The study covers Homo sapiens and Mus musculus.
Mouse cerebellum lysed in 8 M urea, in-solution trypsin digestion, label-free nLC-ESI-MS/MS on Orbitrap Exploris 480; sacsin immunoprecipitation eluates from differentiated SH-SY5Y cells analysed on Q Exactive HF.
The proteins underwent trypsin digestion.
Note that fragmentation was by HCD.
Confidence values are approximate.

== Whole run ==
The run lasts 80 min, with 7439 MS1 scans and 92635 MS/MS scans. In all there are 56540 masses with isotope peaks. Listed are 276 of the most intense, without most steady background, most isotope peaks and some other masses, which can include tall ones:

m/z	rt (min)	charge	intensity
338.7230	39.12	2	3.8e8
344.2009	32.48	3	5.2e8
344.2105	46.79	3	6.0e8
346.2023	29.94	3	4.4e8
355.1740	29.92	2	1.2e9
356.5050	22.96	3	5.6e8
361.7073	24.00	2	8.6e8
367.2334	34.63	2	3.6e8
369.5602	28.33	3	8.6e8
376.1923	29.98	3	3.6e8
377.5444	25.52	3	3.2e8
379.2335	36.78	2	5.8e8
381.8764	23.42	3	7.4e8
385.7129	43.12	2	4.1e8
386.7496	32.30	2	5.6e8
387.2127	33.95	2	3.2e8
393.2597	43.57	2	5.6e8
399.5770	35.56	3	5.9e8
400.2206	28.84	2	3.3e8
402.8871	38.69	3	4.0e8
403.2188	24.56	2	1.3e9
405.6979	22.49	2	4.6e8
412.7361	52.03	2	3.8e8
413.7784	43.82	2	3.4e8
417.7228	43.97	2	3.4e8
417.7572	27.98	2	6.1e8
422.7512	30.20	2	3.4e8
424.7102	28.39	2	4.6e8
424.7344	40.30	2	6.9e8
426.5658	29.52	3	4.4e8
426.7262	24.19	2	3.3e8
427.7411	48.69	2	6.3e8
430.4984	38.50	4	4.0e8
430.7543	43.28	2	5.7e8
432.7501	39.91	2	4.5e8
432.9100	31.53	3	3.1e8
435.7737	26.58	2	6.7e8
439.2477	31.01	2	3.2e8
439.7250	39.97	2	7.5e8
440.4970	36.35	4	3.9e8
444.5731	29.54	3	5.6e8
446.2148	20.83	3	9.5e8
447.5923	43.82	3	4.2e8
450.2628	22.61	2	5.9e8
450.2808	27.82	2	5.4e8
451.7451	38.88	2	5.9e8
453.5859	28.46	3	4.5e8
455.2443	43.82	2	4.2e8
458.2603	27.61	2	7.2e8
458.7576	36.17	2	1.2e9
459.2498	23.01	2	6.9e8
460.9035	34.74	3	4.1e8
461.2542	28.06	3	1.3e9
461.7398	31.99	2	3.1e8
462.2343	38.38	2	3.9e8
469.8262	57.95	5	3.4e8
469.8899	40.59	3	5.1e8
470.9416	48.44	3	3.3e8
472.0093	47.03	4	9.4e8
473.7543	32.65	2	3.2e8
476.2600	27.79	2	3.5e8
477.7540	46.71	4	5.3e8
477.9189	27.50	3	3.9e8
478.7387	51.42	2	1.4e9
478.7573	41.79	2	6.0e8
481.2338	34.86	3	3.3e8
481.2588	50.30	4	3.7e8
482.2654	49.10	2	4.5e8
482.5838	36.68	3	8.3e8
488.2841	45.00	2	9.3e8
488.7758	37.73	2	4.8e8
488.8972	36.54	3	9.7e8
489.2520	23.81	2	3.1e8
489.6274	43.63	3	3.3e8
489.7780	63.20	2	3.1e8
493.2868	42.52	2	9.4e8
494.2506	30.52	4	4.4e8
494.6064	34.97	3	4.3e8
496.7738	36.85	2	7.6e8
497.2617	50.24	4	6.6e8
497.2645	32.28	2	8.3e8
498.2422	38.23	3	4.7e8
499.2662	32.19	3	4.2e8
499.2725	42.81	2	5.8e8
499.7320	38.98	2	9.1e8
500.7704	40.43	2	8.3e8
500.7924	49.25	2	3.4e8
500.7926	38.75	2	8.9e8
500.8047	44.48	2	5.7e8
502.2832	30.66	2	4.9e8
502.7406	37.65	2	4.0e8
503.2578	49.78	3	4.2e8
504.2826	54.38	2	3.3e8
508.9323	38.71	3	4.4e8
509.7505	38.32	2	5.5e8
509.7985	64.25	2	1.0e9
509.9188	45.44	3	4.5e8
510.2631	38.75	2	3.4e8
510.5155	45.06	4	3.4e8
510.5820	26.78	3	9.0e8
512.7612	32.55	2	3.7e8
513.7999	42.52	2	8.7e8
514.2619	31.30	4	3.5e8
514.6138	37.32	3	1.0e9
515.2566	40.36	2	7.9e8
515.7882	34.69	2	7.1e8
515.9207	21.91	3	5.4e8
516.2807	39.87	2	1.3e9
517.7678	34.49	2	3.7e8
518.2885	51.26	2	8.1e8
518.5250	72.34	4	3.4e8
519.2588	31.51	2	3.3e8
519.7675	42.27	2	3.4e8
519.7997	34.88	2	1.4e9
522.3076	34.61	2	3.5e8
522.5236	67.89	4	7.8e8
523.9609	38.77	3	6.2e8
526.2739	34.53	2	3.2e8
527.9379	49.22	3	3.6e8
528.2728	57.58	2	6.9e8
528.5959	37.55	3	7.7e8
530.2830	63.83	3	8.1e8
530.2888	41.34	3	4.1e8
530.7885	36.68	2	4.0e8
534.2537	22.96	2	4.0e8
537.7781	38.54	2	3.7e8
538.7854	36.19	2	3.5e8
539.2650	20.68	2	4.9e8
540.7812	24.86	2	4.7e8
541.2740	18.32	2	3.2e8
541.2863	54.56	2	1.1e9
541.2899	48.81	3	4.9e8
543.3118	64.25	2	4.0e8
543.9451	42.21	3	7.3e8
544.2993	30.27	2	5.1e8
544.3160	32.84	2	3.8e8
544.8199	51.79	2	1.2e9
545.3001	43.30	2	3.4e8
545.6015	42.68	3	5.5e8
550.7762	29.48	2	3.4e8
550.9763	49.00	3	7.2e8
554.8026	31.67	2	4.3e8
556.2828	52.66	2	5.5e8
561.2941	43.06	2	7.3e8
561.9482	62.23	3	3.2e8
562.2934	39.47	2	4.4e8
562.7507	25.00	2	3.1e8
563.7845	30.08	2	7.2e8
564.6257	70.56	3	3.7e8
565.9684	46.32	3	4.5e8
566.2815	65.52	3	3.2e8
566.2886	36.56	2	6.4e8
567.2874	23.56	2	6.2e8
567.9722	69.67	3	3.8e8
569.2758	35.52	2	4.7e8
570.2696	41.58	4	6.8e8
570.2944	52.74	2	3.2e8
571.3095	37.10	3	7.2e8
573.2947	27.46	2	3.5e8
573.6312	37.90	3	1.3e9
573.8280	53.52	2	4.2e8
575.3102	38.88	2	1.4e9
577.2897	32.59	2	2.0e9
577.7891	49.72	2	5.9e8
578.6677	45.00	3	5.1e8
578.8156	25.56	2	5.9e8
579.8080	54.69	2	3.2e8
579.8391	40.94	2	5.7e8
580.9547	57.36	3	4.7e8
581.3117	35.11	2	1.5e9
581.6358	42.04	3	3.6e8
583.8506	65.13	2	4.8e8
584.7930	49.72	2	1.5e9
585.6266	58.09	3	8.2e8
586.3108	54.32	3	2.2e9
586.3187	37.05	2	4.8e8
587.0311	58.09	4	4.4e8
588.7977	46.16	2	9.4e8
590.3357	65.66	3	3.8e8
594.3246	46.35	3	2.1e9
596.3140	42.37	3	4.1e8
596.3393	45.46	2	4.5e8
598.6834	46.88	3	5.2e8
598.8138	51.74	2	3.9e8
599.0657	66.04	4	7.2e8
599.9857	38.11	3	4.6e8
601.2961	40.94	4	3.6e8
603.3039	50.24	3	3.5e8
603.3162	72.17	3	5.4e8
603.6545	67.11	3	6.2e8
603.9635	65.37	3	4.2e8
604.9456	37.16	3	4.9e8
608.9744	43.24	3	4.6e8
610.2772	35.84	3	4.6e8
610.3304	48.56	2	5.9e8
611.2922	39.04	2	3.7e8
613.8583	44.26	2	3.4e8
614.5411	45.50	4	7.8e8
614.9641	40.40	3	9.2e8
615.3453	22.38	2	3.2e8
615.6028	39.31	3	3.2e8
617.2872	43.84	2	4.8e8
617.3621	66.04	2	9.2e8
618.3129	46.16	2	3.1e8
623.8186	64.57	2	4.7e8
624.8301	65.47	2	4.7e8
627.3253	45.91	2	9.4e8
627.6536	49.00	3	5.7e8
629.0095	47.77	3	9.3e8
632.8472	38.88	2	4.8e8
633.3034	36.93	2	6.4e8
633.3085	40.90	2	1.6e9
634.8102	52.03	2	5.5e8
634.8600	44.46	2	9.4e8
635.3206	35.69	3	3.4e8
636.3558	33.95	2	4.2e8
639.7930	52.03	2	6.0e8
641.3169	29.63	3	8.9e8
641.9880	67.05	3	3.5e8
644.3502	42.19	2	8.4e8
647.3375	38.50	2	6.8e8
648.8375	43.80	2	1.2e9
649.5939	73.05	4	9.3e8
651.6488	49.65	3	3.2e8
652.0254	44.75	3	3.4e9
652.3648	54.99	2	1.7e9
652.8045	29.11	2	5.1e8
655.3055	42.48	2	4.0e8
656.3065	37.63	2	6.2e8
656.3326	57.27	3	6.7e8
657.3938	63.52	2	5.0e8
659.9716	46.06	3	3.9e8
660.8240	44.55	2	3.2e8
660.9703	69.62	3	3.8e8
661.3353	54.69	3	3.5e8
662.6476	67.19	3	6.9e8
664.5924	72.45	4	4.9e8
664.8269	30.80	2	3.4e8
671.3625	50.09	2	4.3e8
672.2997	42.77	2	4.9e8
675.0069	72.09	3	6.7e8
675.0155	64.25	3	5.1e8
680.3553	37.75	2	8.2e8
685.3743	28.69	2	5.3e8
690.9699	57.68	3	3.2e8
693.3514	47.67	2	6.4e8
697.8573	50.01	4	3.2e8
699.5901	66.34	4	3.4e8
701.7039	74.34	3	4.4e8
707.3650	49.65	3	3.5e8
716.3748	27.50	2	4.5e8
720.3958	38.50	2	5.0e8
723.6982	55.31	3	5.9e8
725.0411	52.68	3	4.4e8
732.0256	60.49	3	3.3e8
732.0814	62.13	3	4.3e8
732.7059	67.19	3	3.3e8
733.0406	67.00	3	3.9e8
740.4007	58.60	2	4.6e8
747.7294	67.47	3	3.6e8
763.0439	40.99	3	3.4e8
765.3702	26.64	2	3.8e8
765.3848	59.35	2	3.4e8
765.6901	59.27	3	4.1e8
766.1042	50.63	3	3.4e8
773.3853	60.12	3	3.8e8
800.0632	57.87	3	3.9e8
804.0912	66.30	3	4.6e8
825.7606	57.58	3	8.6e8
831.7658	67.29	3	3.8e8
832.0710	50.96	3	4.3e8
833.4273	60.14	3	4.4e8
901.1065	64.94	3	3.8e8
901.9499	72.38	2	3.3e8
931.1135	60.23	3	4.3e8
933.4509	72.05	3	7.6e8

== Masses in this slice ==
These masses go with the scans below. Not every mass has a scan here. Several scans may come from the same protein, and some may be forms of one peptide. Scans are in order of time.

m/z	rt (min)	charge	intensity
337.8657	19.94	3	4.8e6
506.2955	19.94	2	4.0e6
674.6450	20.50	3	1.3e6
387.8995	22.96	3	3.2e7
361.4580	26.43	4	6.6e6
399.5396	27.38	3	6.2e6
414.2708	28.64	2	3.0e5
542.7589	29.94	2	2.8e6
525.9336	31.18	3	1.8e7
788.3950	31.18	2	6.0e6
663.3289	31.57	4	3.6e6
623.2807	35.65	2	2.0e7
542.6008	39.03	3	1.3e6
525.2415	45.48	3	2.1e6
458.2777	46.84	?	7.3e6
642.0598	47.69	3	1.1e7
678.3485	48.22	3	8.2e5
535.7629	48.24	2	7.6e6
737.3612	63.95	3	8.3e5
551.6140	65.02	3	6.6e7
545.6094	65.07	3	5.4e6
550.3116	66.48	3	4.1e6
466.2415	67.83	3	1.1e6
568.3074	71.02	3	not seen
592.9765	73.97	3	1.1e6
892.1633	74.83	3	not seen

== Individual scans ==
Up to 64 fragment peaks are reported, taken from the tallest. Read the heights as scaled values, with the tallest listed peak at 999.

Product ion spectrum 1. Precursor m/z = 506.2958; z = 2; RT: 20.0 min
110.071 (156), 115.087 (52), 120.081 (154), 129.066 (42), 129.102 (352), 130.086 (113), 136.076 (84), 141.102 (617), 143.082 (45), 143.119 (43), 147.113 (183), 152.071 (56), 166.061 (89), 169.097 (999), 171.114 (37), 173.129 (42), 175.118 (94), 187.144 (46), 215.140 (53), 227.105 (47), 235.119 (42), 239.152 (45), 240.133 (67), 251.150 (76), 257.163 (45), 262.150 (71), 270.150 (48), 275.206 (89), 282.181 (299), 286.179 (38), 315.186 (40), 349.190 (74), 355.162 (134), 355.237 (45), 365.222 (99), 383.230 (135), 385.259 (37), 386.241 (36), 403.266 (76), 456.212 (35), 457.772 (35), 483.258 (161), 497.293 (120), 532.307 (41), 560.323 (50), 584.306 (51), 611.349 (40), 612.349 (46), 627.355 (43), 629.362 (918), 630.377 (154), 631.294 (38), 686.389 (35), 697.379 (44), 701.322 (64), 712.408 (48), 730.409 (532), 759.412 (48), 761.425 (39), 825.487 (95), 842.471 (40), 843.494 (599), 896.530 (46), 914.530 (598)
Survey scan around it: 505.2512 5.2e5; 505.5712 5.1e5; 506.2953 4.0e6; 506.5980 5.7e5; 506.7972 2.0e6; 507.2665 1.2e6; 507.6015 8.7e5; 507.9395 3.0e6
Annotation: y1 (147.113), y2 (275.206), y3 (403.266), y4 (532.307), y5 (629.362), y5++ (315.186), y6 (730.409), y7 (843.494), y8 (914.530), y8++ (457.772), b2 (169.097), b3 (282.181), b4 (383.230), y1-H2O (129.102), y1-NH3 (130.086), y3-NH3 (386.241), y5-H2O (611.349), y7-H2O (825.487), b4-H2O (365.222), a2 (141.102), a4 (355.237), precursor-H2O++ (497.293), int(LT-CO) (187.144), int(LT) (215.140), int(PE) (227.105), int(QK) (257.163), int(PEQ) (355.162), int(PEQK) (483.258)
Peptide: PALTPEQKK, 99%
From: Fructose-bisphosphate aldolase A (Aldoa, P05064) (or a close relative)

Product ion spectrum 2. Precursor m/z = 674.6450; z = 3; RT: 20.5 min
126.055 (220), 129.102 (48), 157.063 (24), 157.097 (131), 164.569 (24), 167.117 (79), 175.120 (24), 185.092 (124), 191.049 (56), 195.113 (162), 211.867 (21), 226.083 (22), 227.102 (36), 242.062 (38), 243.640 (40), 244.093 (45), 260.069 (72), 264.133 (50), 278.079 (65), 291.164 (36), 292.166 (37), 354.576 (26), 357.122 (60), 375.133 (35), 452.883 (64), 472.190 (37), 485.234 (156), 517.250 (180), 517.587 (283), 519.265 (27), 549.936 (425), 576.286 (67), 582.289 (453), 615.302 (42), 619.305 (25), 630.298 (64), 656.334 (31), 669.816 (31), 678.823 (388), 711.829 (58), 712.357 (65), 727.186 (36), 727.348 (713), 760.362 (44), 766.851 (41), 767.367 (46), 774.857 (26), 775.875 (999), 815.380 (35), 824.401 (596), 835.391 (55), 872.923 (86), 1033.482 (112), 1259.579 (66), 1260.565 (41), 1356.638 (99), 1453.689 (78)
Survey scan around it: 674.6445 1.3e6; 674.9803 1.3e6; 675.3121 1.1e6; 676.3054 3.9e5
Annotation: y3 (291.164), y6 (619.305), y8 (835.391), y10 (1033.482), y10++ (517.250), y12 (1259.579), y12++ (630.298), y13 (1356.638), y13++ (678.823), y14 (1453.689), y14++ (727.348), y15++ (775.875), y16++ (824.401), y17++ (872.923), y17+++ (582.289), b2 (191.049), b3 (278.079), b4 (375.133), b5 (472.190), y1-H2O (129.102), y13-H2O++ (669.816), y15-NH3++ (767.367), b3-H2O (260.069), b4-H2O (357.122), int(SP-CO) (157.097), int(PP-CO) (167.117), int(SP) (185.092), int(PP) (195.113), int(PE) (227.102), int(PPP) (292.166)
Peptide: SCSPPPPPPEPTSEGRDSGK, 99%
From: Breast carcinoma-amplified sequence 1 homolog (Bcas1, Q80YN3)

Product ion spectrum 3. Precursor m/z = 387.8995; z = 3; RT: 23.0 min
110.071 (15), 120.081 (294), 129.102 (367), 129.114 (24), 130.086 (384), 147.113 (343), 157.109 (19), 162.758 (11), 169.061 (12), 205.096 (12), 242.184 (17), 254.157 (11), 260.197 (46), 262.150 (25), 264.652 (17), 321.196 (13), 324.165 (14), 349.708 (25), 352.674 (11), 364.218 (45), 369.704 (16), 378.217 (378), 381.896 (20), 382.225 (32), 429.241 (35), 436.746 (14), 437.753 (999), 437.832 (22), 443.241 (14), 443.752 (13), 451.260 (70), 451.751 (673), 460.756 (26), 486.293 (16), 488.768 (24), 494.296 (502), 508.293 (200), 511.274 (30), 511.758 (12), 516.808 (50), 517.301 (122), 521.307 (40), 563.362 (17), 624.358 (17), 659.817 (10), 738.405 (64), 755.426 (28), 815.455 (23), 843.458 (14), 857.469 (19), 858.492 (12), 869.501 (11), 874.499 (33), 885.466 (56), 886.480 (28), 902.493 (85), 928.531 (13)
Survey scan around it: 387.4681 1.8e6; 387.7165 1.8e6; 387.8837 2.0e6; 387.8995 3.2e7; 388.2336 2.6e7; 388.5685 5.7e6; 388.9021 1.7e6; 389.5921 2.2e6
Annotation: y1 (147.113), y2 (260.197), y5 (521.307), b2++ (157.109), b4++ (264.652), b5++ (321.196), b6++ (349.708), b7 (755.426), b7++ (378.217), b8 (902.493), b8++ (451.751), b9++ (508.293), y1-H2O (129.102), y1-NH3 (130.086), y2-H2O (242.184), b4-NH3 (511.274), b5-NH3 (624.358), b7-NH3 (738.405), b7-NH3++ (369.704), b8-NH3 (885.466), b8-NH3++ (443.241), a1 (129.114), a8 (874.499), precursor-H2O+++ (381.896), precursor-NH3+++ (382.225), int(GF) (205.096), imm F (120.081)
Peptide: RRQSLGGFLK, 99%
From: Breast carcinoma-amplified sequence 1 homolog (Bcas1, Q80YN3)

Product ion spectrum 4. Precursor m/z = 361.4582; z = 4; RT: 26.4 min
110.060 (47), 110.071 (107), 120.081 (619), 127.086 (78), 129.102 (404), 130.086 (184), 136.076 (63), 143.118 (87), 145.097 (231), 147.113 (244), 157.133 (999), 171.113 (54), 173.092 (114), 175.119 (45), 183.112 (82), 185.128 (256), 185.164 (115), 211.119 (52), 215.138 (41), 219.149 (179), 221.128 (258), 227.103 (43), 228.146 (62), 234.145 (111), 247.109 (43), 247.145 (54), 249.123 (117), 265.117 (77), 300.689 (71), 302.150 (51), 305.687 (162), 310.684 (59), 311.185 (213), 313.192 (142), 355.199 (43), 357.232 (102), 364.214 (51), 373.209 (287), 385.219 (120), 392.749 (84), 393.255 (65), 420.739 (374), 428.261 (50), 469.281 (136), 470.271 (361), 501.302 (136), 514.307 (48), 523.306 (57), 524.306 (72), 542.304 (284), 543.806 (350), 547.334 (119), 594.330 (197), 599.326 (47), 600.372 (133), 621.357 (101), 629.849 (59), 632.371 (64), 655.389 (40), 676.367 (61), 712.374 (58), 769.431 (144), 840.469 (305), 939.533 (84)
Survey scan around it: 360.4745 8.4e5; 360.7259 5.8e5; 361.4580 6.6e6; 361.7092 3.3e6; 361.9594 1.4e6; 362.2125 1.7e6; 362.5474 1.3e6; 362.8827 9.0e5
Annotation: y1 (147.113), y2 (234.145), y5 (632.371), y6 (769.431), y6++ (385.219), y7 (840.469), y7++ (420.739), y8 (939.533), y8++ (470.271), y9++ (543.806), y10++ (594.330), y11++ (629.849), b2 (185.128), y1-H2O (129.102), y1-NH3 (130.086), a2 (157.133), int(VA-CO) (143.118), int(AT-CO) (145.097), int(VA) (171.113), int(AT) (173.092), int(FV-CO) (219.149), int(TF-CO) (221.128), int(FV) (247.145), int(TF) (249.123), imm H (110.071), imm F (120.081)
Peptide: ALATFVAHRELSK, 99%
From: Acyl-coenzyme A thioesterase 11 (Acot11, Q8VHQ9)

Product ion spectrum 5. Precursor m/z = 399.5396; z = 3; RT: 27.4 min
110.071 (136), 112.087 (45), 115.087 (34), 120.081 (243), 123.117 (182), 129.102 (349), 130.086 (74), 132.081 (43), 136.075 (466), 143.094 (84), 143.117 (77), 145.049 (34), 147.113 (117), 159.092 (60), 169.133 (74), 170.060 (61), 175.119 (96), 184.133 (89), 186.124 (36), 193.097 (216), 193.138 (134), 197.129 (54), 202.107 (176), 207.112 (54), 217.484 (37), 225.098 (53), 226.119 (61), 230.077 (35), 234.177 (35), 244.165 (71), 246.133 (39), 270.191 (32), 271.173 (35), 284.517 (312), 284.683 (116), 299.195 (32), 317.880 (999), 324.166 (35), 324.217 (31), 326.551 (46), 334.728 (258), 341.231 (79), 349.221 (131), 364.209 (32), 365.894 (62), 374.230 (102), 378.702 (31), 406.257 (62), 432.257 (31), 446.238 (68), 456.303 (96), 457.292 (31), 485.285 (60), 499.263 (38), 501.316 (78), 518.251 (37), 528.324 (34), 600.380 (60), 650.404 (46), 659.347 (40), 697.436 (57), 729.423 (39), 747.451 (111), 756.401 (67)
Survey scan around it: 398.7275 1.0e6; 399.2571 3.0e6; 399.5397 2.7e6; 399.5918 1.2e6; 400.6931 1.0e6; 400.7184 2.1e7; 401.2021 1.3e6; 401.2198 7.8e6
Annotation: y1 (147.113), y5 (650.404), y6 (747.451), y6++ (374.230), y1-H2O (129.102), y1-NH3 (130.086), a2 (193.097), imm R-NH3 (112.087), imm F (120.081), imm Y (136.075)
Peptide: GYDNPSFLRK, 90%
From: Palmitoyltransferase ZDHHC17 (Zdhhc17, Q80TN5)

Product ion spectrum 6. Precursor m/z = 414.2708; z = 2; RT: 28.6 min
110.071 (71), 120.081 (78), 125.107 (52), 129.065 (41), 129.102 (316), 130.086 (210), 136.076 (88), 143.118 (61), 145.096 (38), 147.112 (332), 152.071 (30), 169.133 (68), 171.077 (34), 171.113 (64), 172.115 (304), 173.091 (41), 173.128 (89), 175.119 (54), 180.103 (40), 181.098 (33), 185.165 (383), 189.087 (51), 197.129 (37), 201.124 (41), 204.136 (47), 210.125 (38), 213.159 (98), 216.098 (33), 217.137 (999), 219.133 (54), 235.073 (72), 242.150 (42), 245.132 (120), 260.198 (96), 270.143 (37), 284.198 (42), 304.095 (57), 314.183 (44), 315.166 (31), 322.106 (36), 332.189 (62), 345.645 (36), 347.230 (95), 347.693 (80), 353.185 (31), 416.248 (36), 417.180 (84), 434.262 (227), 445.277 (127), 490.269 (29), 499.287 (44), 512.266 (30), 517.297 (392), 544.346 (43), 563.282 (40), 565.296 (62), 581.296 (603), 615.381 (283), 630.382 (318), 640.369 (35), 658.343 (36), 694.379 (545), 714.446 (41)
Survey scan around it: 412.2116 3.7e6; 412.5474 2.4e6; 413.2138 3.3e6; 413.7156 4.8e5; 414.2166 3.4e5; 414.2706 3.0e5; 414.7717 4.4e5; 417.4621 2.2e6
Annotation: y1 (147.112), y2 (204.136), y3 (332.189), y4 (445.277), y5 (544.346), y6 (615.381), y7 (714.446), b2 (213.159), b3 (284.198), y1-H2O (129.102), y1-NH3 (130.086), y3-H2O (314.183), y3-NH3 (315.166), a2 (185.165)
Peptide: LVAVLQGK, 99%
From: Alanine--tRNA ligase, mitochondrial (Aars2, Q14CH7)

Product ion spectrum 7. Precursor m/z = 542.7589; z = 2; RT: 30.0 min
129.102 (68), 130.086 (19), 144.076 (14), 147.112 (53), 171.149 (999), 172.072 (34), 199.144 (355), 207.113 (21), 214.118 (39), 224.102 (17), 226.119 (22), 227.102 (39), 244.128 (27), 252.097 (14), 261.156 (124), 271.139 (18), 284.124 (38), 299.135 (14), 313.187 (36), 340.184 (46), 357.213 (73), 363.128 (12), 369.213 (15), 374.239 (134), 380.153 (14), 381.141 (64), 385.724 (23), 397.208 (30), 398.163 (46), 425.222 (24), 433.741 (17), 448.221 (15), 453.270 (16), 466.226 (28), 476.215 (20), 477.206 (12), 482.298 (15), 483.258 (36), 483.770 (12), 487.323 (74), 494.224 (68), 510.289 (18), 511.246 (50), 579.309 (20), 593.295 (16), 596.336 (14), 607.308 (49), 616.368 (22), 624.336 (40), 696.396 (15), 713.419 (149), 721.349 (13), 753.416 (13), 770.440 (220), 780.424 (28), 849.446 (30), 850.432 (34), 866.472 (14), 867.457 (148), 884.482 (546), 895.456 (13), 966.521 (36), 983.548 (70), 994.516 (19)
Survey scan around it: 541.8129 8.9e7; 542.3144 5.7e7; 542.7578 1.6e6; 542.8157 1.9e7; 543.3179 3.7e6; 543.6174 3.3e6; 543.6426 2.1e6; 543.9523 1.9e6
Annotation: no ion series assigned
Peptide: no reliable match
A peptide near this m/z would explain some peaks: VVNGPEILNK [z=2] - y1 (147.112), b2 (199.144), y2 (261.156), b3 (313.187), y3 (374.239), y4 (487.323), y5 (616.368), y6 (713.419), y7 (770.440), y8 (884.482), y9 (983.548)

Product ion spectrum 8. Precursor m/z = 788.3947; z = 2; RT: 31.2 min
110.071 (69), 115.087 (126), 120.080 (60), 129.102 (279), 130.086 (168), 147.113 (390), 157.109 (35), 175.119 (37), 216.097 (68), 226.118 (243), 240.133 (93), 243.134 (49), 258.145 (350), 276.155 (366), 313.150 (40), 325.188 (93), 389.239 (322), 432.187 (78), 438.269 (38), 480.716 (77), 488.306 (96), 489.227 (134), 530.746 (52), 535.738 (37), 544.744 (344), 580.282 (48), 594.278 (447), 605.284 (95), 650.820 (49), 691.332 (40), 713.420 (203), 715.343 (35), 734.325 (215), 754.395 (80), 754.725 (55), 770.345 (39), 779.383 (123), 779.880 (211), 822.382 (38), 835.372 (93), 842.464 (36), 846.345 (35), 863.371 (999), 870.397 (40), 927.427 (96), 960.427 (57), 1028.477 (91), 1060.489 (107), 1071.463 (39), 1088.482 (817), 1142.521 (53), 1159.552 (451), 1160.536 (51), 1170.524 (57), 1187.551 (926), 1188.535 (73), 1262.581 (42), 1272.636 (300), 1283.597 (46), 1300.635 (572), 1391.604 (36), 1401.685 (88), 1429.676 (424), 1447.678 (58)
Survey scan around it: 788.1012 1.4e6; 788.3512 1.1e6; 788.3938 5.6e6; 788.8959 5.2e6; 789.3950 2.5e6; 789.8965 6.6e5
Annotation: y1 (147.113), y2 (276.155), y3 (389.239), y4 (488.306), y6 (713.420), y7 (842.464), b5 (605.284), b6 (734.325), b7 (863.371), b7++ (432.187), b8 (960.427), b8++ (480.716), b9 (1088.482), b9++ (544.744), b10 (1187.551), b10++ (594.278), b11 (1300.635), b11++ (650.820), b12 (1429.676), b12++ (715.343), y1-H2O (129.102), y1-NH3 (130.086), y2-H2O (258.145), b7-NH3 (846.345), b9-NH3 (1071.463), b9-H2O++ (535.738), b10-NH3 (1170.524), b11-NH3 (1283.597), a7 (835.372), a9 (1060.489), a10 (1159.552), a11 (1272.636), a12 (1401.685), precursor-H2O++ (779.383), precursor-NH3++ (779.880), int(PQ) (226.118), int(IE) (243.134), int(PQV) (325.188), int(PQVI) (438.269)
Peptide: RYGPMEEPQVIEK, 99%
From: Phospholipid hydroperoxide glutathione peroxidase GPX4 (Gpx4, O70325)

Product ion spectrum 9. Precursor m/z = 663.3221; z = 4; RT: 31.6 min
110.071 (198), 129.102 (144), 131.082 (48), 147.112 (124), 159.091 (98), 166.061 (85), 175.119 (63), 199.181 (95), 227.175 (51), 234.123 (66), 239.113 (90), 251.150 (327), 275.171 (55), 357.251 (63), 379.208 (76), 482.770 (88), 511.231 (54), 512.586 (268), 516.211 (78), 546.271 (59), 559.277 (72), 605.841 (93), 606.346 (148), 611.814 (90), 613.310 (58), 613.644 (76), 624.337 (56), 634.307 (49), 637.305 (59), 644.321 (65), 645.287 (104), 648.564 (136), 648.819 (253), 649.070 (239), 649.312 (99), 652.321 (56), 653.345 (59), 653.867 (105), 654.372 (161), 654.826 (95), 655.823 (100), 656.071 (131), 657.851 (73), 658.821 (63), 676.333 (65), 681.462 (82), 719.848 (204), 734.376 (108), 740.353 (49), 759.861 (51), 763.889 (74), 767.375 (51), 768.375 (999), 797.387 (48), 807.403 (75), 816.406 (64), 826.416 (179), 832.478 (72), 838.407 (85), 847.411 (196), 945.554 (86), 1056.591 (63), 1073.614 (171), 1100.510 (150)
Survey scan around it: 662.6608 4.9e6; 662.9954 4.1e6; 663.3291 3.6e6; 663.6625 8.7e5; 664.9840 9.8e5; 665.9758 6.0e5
Annotation: y1 (175.119), y6 (624.337), y9++ (482.770), y11++ (611.814), y12++ (676.333), y13++ (719.848), y14++ (768.375), y14+++ (512.586), y15+++ (546.271), y16++ (847.411), b8 (826.416), y14-NH3++ (759.861), y16-H2O++ (838.407), b4-NH3 (511.231), precursor-H2O++++ (658.821), imm H (110.071)
Peptide: QHYVLAGGMGTPSEEEPSRPSPAPR, 90%
From: Huntingtin-interacting protein 1-related protein (Hip1r, Q9JKY5)

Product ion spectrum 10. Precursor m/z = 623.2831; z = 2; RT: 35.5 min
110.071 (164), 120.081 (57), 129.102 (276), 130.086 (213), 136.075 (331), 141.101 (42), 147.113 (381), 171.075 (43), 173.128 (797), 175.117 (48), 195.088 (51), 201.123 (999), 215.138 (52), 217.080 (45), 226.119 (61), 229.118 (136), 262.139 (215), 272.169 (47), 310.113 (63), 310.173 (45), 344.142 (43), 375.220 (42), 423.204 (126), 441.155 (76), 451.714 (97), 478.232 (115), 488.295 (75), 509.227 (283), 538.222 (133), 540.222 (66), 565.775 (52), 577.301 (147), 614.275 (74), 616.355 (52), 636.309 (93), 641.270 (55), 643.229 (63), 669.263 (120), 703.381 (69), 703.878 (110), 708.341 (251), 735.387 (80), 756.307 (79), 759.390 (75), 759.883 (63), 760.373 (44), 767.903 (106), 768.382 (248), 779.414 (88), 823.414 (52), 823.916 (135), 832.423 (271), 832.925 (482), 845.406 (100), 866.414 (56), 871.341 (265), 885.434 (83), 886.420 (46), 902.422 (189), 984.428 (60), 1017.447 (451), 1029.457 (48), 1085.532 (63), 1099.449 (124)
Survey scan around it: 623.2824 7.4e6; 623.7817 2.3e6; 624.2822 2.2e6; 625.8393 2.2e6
Annotation: y1 (147.113), y2 (262.139), y3 (375.220), y4 (478.232), y5 (577.301), y6 (708.341), y7 (845.406), y7++ (423.204), y8 (902.422), y8++ (451.714), y9 (1017.447), y9++ (509.227), y10++ (565.775), b2 (229.118), b3 (344.142), b5 (538.222), b6 (669.263), b8 (871.341), b9 (984.428), b10 (1099.449), y1-H2O (129.102), y1-NH3 (130.086), a2 (201.123), a6 (641.270), precursor-H2O++ (614.275), int(GH) (195.088), int(DGH) (310.113), int(DGHM) (441.155), imm H (110.071)
Peptide: DIDGHMVCLDK, 99%
From: Phospholipid hydroperoxide glutathione peroxidase GPX4 (Gpx4, O70325)

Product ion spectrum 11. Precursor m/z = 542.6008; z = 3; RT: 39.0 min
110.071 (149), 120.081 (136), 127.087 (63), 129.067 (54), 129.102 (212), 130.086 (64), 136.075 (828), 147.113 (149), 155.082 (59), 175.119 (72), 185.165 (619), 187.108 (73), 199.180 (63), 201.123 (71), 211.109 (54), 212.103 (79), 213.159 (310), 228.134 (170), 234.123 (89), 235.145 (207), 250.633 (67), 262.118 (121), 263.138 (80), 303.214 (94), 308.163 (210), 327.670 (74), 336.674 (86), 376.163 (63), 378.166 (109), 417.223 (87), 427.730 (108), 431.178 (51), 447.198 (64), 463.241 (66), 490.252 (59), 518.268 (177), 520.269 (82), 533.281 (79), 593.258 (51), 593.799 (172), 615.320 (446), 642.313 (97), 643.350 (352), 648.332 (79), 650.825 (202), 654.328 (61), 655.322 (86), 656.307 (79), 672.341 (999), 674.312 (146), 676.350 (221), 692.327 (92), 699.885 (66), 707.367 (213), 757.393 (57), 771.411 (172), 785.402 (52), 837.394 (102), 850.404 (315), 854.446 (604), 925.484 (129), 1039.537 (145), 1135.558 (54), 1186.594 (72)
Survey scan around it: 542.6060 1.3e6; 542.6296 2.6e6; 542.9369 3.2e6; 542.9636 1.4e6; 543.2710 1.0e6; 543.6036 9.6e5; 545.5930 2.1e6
Annotation: y1 (175.119), y3 (417.223), y4 (518.268), y5 (615.320), y5++ (308.163), y6 (672.341), y6++ (336.674), y7 (771.411), y11 (1135.558), b2 (263.138), b3 (378.166), b7 (692.327), y4-H2O++ (250.633), y6-H2O (654.328), y6-NH3 (655.322), y6-H2O++ (327.670), b7-H2O (674.312), a2 (235.145), int(GP-CO) (127.087), int(GP) (155.082), int(LGG) (228.134), imm Y (136.075)
Peptide: YVDLGGSYVGPTQNR, 99%
From: Amine oxidase [flavin-containing] B (Maob, Q8BW75)
Looks chimeric with: VLINFNAPNPQDRK [z=3] - y1 (147.113), b2 (213.159), y2 (303.214), y5 (643.350), y6 (757.393), y7 (854.446), y8 (925.484), y10 (1186.594)

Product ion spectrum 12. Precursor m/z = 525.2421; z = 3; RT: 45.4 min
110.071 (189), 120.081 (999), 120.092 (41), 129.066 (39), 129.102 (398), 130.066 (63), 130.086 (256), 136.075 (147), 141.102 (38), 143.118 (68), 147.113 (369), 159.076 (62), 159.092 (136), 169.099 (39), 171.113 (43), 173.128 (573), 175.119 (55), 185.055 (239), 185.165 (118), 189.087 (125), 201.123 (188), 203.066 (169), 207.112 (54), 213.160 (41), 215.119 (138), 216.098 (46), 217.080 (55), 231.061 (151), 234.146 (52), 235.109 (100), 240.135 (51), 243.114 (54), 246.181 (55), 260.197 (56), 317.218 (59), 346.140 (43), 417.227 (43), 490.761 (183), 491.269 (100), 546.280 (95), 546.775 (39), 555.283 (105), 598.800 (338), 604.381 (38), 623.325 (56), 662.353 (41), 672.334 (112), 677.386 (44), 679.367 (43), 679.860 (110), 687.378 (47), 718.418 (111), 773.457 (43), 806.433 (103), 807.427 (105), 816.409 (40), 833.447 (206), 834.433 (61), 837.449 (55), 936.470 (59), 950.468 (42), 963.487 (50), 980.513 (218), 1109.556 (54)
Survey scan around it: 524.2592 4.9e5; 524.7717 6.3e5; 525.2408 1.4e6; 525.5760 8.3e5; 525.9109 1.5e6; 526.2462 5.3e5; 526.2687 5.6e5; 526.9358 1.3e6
Annotation: y1 (147.113), y2 (234.146), y5 (604.381), y6 (718.418), y7 (833.447), y7++ (417.227), y8 (980.513), y8++ (490.761), y9 (1109.556), y9++ (555.283), y10++ (598.800), y11++ (672.334), b2 (231.061), y1-H2O (129.102), y1-NH3 (130.086), y3-H2O++ (159.092), y8-NH3 (963.487), y9-H2O++ (546.280), y9-NH3++ (546.775), a2 (203.066), int(TS) (189.087), int(FS-CO) (207.112), int(SE) (217.080), int(FS) (235.109), imm F (120.081)
Peptide: DDFSEFDNLRTSK, 99%
From: Epsin-2 (Epn2, Q8CHU3)

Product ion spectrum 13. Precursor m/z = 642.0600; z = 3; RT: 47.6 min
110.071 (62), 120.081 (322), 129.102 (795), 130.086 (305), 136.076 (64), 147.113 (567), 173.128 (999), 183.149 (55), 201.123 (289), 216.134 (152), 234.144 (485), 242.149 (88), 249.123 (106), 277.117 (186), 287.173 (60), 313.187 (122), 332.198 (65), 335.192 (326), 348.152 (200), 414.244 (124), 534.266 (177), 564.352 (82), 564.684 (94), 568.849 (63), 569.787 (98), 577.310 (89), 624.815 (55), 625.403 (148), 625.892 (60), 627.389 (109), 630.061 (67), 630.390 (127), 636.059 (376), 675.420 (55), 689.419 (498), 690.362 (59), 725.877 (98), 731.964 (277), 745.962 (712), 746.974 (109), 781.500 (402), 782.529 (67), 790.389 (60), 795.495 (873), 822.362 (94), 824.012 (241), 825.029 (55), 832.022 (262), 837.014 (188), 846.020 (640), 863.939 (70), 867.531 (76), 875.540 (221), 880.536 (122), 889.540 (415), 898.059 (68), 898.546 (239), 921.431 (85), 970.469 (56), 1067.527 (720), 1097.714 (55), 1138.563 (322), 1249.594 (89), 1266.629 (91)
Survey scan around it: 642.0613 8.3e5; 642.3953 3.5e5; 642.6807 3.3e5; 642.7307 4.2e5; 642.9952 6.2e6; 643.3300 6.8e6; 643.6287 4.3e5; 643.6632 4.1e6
Annotation: y1 (147.113), y2 (234.144), y3 (335.192), b8++ (414.244), b11++ (568.849), b13++ (689.419), b14++ (745.962), b15++ (795.495), b16++ (846.020), b17++ (889.540), y1-H2O (129.102), y1-NH3 (130.086), y2-H2O (216.134), y13-H2O++ (746.974), b16-H2O++ (837.014), b17-H2O++ (880.536), precursor-H2O+++ (636.059), int(VT-CO) (173.128), int(VT) (201.123), int(LQ) (242.149)
Peptide: GSGIVTRRPLVLQLVTSK, 90%
From: Dynamin-3 (Dnm3, Q8BZ98)

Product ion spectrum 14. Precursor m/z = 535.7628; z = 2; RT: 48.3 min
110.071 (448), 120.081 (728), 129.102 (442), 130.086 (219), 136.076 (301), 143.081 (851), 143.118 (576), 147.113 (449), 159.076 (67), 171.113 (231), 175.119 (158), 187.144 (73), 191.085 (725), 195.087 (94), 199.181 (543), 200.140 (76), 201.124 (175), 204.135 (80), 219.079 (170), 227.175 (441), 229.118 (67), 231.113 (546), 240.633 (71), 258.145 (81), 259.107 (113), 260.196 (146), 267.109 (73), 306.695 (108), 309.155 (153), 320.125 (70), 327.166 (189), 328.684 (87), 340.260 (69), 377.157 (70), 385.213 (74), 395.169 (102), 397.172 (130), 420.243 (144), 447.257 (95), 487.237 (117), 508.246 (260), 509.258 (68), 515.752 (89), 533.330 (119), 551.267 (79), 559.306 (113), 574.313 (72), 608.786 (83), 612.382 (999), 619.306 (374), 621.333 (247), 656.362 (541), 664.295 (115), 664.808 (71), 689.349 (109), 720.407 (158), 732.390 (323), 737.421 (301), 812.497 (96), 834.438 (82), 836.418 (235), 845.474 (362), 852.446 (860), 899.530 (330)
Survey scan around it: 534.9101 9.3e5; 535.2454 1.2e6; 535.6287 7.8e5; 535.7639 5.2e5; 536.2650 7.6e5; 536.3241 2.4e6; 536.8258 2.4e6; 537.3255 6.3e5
Annotation: y1 (147.113), y4 (420.243), y5 (533.330), y7 (737.421), y8 (852.446), b2 (219.079), y1-H2O (129.102), y1-NH3 (130.086), y8-H2O (834.438), a2 (191.085), int(DGF) (320.125), imm F (120.081)
Peptide: SMDGFLSSVK, 99%
From: DCC-interacting protein 13-beta (Appl2, Q8K3G9)
Looks chimeric with: HEQILVLDPPSDLK [z=3] - y2 (260.196), b2 (267.109), b3 (395.169), y5 (559.306), b5 (621.333), y6 (656.362), b6 (720.407)

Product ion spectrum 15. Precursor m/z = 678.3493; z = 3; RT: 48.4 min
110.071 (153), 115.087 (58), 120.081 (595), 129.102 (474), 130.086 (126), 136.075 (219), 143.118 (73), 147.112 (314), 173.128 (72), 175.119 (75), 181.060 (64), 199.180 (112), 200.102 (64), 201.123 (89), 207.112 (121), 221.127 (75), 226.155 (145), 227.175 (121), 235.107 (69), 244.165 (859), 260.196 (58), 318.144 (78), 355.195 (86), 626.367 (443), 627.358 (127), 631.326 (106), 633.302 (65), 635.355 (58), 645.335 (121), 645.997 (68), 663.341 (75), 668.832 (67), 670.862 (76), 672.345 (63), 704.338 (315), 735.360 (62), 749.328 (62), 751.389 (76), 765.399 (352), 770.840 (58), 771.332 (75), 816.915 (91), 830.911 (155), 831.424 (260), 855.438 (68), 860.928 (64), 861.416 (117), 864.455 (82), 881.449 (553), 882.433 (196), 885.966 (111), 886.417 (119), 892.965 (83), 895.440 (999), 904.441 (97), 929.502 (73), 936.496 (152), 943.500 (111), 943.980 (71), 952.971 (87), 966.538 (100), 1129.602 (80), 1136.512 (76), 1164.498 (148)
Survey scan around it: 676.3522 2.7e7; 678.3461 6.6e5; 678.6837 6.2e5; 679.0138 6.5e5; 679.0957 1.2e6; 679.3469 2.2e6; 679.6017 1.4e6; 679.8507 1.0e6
Annotation: y1 (147.112), y2 (244.165), y5 (633.302), y11++ (704.338), y14++ (882.433), b5 (626.367), b10++ (635.355), b12++ (765.399), b13++ (830.911), b14++ (895.440), b15++ (943.980), y1-H2O (129.102), y1-NH3 (130.086), y2-H2O (226.155), y3-H2O (355.195), precursor-H2O+++ (672.345), int(IL-CO) (199.180), int(IL) (227.175), imm Y (136.075)
Peptide: RILQDYRNPLMEMEPK, 99%
From: Rho guanine nucleotide exchange factor 10-like protein (Arhgef10l, A2AWP8)

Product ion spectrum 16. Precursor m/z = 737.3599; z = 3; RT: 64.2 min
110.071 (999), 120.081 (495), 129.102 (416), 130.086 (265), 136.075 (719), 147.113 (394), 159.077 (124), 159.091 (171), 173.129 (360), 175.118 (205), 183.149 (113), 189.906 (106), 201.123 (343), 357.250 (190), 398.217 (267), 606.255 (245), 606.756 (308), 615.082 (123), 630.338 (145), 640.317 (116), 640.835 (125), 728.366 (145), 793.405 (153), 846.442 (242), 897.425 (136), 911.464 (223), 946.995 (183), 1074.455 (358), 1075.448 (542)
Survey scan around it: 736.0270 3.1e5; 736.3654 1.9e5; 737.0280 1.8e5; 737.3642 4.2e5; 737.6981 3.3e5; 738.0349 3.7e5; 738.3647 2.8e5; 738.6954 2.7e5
Annotation: no ion series assigned
Peptide: unknown

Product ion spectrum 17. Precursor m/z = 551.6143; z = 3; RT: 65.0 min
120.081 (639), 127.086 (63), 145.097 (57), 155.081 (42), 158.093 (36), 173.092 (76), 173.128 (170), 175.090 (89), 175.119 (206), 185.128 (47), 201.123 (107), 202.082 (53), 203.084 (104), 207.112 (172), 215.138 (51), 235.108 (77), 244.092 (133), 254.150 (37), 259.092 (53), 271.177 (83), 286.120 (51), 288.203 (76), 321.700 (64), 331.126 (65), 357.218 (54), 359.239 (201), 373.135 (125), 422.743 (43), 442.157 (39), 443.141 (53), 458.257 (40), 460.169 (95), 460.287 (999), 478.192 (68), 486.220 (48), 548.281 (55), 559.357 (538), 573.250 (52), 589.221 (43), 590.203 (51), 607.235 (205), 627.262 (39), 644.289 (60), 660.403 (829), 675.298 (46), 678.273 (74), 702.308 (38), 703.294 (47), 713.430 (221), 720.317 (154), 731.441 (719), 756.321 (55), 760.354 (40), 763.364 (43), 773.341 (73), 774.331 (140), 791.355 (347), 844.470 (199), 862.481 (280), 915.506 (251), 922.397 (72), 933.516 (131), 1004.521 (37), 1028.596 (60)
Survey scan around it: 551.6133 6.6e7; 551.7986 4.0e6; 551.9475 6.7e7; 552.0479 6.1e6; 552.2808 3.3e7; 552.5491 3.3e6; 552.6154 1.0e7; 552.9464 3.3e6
Annotation: y1 (175.119), y2 (288.203), y3 (359.239), y4 (460.287), y5 (559.357), y6 (660.403), y7 (731.441), y8 (862.481), y9 (933.516), b2 (235.108), b4 (478.192), b5 (607.235), b6 (720.317), b7 (791.355), b8 (922.397), y1-NH3 (158.093), y2-NH3 (271.177), y6-H2O++ (321.700), y7-H2O (713.430), y7-H2O++ (357.218), y8-H2O (844.470), y8-H2O++ (422.743), y9-H2O (915.506), y9-H2O++ (458.257), y10-H2O (1028.596), b5-H2O (589.221), b5-NH3 (590.203), b6-H2O (702.308), b6-NH3 (703.294), b7-H2O (773.341), b7-NH3 (774.331), a2 (207.112), a7 (763.364), int(AT-CO) (145.097), int(AT-H2O) (155.081), int(AT) (173.092), int(TV-CO) (173.128), int(AM-CO) (175.090), int(IA) (185.128), int(TV) (201.123), int(SN) (202.082), int(AM) (203.084), int(NE) (244.092), int(EE) (259.092), int(SNE) (331.126), int(NEE) (373.135), int(SNEE) (460.169), int(NEEI) (486.220), imm F (120.081)
Peptide: FSNEEIAMATVTALR, 99%
From: Fructose-bisphosphate aldolase A (Aldoa, P05064)

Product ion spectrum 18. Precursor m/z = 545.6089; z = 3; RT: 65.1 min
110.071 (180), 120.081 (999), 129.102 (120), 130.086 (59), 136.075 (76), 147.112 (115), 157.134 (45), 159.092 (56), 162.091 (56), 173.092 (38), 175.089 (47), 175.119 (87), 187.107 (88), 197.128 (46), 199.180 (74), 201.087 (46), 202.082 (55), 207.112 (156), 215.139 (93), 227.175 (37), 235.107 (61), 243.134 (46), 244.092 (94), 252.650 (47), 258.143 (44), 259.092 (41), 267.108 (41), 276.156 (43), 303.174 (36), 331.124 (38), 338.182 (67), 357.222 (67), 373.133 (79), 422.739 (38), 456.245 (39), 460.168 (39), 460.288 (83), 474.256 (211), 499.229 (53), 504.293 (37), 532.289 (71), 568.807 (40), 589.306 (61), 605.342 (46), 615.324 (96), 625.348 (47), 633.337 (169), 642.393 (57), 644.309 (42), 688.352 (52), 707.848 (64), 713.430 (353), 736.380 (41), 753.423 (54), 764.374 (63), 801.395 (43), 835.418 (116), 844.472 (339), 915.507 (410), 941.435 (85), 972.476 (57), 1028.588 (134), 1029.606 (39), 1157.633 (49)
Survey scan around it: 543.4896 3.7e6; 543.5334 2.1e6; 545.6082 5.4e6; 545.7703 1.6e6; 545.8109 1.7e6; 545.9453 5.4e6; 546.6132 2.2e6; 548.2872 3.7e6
Against scan 17, this peptide measures about 18.02 Da lighter. The peaks in common include that scan's b2, y1 and y4. Moved by the same mass: that scan's y6 to 642.393, y7 to 713.430, y8 to 844.472, y9 to 915.507.
Annotation: y1 (175.119), y4 (460.288), y6 (642.393), y7 (713.430), y7++ (357.222), y8 (844.472), y8++ (422.739), y9 (915.507), y10 (1028.588), y11 (1157.633), b2 (235.107), a2 (207.112), int(TA) (173.092), int(SN) (202.082), int(EI-CO) (215.139), int(EI) (243.134), int(NE) (244.092), int(EE) (259.092), int(SNE) (331.124), int(NEE) (373.133), int(SNEE) (460.168), imm F (120.081)
Peptide: FSNEEIAMAT[-18.0106]VTALR, 85% or anything else, 15%
From: Fructose-bisphosphate aldolase A (Aldoa, P05064)

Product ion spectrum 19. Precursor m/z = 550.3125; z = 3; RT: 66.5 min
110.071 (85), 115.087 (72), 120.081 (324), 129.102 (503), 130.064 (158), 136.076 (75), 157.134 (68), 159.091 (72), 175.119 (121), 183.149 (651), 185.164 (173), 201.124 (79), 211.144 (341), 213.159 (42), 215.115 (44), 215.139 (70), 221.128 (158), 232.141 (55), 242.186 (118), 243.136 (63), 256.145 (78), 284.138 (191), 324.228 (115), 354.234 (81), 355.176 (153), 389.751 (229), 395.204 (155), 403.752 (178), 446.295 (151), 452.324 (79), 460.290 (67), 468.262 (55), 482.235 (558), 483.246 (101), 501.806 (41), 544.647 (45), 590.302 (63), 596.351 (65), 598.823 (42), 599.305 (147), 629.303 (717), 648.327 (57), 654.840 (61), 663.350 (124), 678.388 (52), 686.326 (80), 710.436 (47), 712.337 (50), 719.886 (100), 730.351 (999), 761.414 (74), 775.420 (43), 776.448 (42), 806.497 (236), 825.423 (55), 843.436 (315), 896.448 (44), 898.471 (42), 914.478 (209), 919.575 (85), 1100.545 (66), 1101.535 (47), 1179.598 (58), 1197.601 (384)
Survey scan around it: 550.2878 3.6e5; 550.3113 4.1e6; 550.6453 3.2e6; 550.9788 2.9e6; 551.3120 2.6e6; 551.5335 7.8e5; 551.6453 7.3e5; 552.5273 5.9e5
Annotation: y1 (175.119), y2 (232.141), y3 (395.204), y4 (482.235), y5 (629.303), y6 (730.351), y7 (843.436), y8 (914.478), y9 (1100.545), y10 (1197.601), y10++ (599.305), y11++ (663.350), y12++ (719.886), y13++ (776.448), b2 (211.144), b3 (324.228), b4 (452.324), b7 (806.497), b7++ (403.752), b8 (919.575), b8++ (460.290), y2-NH3 (215.115), y6-H2O (712.337), y7-H2O (825.423), y8-H2O (896.448), y10-H2O (1179.598), y10-H2O++ (590.302), y11-NH3++ (654.840), b9-H2O++ (501.806), a2 (183.149), int(LT) (215.139), int(LK) (242.186), int(PW-CO) (256.145), int(PW) (284.138), int(PWA) (355.176), int(PWAL) (468.262), imm F (120.081), imm Y (136.076), imm W (159.091)
Peptide: PLLKPWALTFSYGR, 99%
From: Fructose-bisphosphate aldolase A (Aldoa, P05064)

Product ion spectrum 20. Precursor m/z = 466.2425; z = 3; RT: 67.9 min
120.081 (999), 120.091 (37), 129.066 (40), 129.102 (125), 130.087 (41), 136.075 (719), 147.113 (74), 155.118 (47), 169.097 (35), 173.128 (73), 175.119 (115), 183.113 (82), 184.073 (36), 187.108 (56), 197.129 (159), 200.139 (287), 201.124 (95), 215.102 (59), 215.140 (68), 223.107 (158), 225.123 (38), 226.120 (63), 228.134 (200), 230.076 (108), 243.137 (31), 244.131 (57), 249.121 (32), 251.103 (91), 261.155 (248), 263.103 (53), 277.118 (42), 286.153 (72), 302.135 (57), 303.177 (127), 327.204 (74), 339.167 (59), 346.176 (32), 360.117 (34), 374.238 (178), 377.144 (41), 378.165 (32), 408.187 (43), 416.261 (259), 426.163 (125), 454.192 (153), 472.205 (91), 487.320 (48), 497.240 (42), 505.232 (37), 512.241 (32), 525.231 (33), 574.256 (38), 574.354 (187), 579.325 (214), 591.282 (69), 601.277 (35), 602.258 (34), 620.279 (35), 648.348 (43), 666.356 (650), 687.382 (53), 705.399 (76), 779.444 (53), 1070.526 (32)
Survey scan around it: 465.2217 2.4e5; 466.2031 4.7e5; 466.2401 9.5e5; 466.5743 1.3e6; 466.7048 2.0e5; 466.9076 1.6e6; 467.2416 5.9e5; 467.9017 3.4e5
Annotation: y1 (147.113), y2 (261.155), y3 (374.238), y4 (487.320), y5 (574.354), y6 (705.399), y9 (1070.526), b2 (228.134), b3 (327.204), y1-H2O (129.102), y1-NH3 (130.087), y2-NH3 (244.131), y6-H2O (687.382), b5-NH3 (512.241), a2 (200.139), int(VDS) (302.135), imm Y (136.075)
Peptide: NLVDSYMSIINK, 99%
From: Dynamin-3 (Dnm3, Q8BZ98)
Looks chimeric with: ELNDFISYLQR [z=3] - y1 (175.119), y2 (303.177), y3 (416.261), b4 (472.205), y4 (579.325), y5 (666.356), y6 (779.444)

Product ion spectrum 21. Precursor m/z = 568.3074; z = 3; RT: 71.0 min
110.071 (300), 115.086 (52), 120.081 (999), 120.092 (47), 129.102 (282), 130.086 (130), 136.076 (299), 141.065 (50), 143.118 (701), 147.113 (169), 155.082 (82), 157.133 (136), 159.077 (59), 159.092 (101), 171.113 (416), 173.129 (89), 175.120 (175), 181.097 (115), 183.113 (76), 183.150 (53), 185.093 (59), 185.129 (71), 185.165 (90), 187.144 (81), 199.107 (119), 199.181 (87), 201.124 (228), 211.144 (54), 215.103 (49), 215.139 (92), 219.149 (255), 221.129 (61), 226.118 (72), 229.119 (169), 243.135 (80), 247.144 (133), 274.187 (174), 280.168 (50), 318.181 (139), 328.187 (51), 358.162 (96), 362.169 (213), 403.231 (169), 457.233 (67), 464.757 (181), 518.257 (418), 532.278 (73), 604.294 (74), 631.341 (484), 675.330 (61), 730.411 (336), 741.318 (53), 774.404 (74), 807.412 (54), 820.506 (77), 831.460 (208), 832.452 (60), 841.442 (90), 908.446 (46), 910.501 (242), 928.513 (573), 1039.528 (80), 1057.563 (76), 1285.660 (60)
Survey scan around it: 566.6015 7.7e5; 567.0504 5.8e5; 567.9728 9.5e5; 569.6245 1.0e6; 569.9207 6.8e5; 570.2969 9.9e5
Annotation: no ion series assigned
Peptide: unassigned
A peptide near this m/z would explain some peaks: AVFVDLEPTVIDEVR [z=3] - b2 (171.113), y1 (175.120), y2 (274.187), b3 (318.181), y3 (403.231), y4 (518.257), b5 (532.278), y5 (631.341), y6 (730.411), b7 (774.404), y7 (831.460), y8 (928.513), y11 (1285.660)

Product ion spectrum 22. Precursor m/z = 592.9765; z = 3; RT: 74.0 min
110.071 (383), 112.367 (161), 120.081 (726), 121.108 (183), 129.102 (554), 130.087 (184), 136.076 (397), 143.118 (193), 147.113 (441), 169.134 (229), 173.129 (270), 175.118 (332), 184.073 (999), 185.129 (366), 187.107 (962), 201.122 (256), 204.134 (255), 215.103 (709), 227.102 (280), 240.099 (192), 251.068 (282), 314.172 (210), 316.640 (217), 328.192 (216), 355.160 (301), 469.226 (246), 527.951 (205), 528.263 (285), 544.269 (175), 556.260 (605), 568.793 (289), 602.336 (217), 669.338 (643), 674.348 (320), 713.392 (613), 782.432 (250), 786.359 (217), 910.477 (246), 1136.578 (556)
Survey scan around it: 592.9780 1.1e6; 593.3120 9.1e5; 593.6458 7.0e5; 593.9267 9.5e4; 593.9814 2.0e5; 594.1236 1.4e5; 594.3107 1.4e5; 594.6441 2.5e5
Annotation: y1 (175.118), y3 (469.226), y4 (556.260), y5 (669.338), y6 (782.432), y7 (910.477), y9 (1136.578), y9++ (568.793), b2 (215.103), b3 (328.192), b5 (528.263), a2 (187.107), int(LS-CO) (173.129), int(LA) (185.129), int(LS) (201.122), int(PE) (227.102), int(LAE) (314.172), int(PEQ) (355.160), imm Y (136.076)
Peptide: DVLAEIPEQLLSYMR, 99%
From: Copine-9 (Cpne9, Q1RLL3)

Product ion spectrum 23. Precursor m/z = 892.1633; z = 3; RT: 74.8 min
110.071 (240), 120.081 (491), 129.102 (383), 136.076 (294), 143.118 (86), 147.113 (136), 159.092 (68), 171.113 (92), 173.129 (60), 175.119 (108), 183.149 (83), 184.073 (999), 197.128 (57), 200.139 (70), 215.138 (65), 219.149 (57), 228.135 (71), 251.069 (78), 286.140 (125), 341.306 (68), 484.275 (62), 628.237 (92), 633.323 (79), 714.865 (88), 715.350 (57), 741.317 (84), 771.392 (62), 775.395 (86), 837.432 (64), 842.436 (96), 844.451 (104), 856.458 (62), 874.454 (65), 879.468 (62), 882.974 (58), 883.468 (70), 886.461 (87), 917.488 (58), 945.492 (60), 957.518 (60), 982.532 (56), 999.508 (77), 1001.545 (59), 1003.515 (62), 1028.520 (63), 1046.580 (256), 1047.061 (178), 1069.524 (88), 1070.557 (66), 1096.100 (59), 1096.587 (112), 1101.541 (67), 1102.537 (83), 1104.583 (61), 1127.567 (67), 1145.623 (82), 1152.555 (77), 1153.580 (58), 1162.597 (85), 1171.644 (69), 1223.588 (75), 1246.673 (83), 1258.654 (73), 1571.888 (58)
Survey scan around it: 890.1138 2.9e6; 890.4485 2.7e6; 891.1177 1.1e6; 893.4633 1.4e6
Annotation: y1 (147.113), y7 (844.451), y8 (957.518), y18++ (1046.580), y19++ (1096.100), y20++ (1145.623), b2 (171.113), b3 (286.140), b5 (484.275), y1-H2O (129.102), a2 (143.118), imm F (120.081), imm Y (136.076)
Peptide: GIDVVVPYFISALETILPDRELSK, 90%
From: Ral GTPase-activating protein subunit beta (Ralgapb, Q8BQZ4)

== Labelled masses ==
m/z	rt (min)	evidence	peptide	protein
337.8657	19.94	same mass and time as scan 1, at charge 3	PALTPEQKK	Aldoa (or a close relative)
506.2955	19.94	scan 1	PALTPEQKK	Aldoa (or a close relative)
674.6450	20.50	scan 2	SCSPPPPPPEPTSEGRDSGK	Bcas1
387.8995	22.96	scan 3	RRQSLGGFLK	Bcas1
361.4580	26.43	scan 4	ALATFVAHRELSK	Acot11
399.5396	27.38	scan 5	GYDNPSFLRK	Zdhhc17
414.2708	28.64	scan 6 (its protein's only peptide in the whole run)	LVAVLQGK	Aars2 (rests on one peptide)
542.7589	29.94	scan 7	not assigned	-
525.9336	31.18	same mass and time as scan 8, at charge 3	RYGPMEEPQVIEK	Gpx4
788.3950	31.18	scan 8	RYGPMEEPQVIEK	Gpx4
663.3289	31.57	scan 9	QHYVLAGGMGTPSEEEPSRPSPAPR	Hip1r
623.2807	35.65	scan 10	DIDGHMVCLDK	Gpx4
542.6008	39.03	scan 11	YVDLGGSYVGPTQNR	Maob
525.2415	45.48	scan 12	DDFSEFDNLRTSK	Epn2
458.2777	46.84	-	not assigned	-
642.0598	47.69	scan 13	GSGIVTRRPLVLQLVTSK	Dnm3
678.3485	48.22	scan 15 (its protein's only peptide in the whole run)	RILQDYRNPLMEMEPK	Arhgef10l (rests on one peptide)
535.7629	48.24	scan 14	SMDGFLSSVK	Appl2
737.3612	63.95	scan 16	not assigned	-
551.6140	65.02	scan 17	FSNEEIAMATVTALR	Aldoa
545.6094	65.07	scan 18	FSNEEIAMAT[-18.0106]VTALR	Aldoa
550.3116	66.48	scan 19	PLLKPWALTFSYGR	Aldoa
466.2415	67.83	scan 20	NLVDSYMSIINK	Dnm3
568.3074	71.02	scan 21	not assigned	-
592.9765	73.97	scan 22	DVLAEIPEQLLSYMR	Cpne9
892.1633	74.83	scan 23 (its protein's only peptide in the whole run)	GIDVVVPYFISALETILPDRELSK	Ralgapb (rests on one peptide)

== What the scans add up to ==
- Scans 1, 17, 18 and 19: 3 peptides of Fructose-bisphosphate aldolase A (Aldoa, P05064). These scans cover residues 6-14, 244-258 and 291-304 of its 364 residues. 1 of the peptides could also come from a close relative.
- Scans 2 and 3: 2 peptides of Breast carcinoma-amplified sequence 1 homolog (Bcas1, Q80YN3). These scans cover residues 388-407 and 598-607 of its 633 residues.
- Scans 8 and 10: 2 peptides of Phospholipid hydroperoxide glutathione peroxidase GPX4 (Gpx4, O70325). These scans cover residues 48-58 and 179-191 of its 197 residues.
- Scans 13 and 20: 2 peptides of Dynamin-3 (Dnm3, Q8BZ98). These scans cover residues 60-77 and 658-669 of its 863 residues.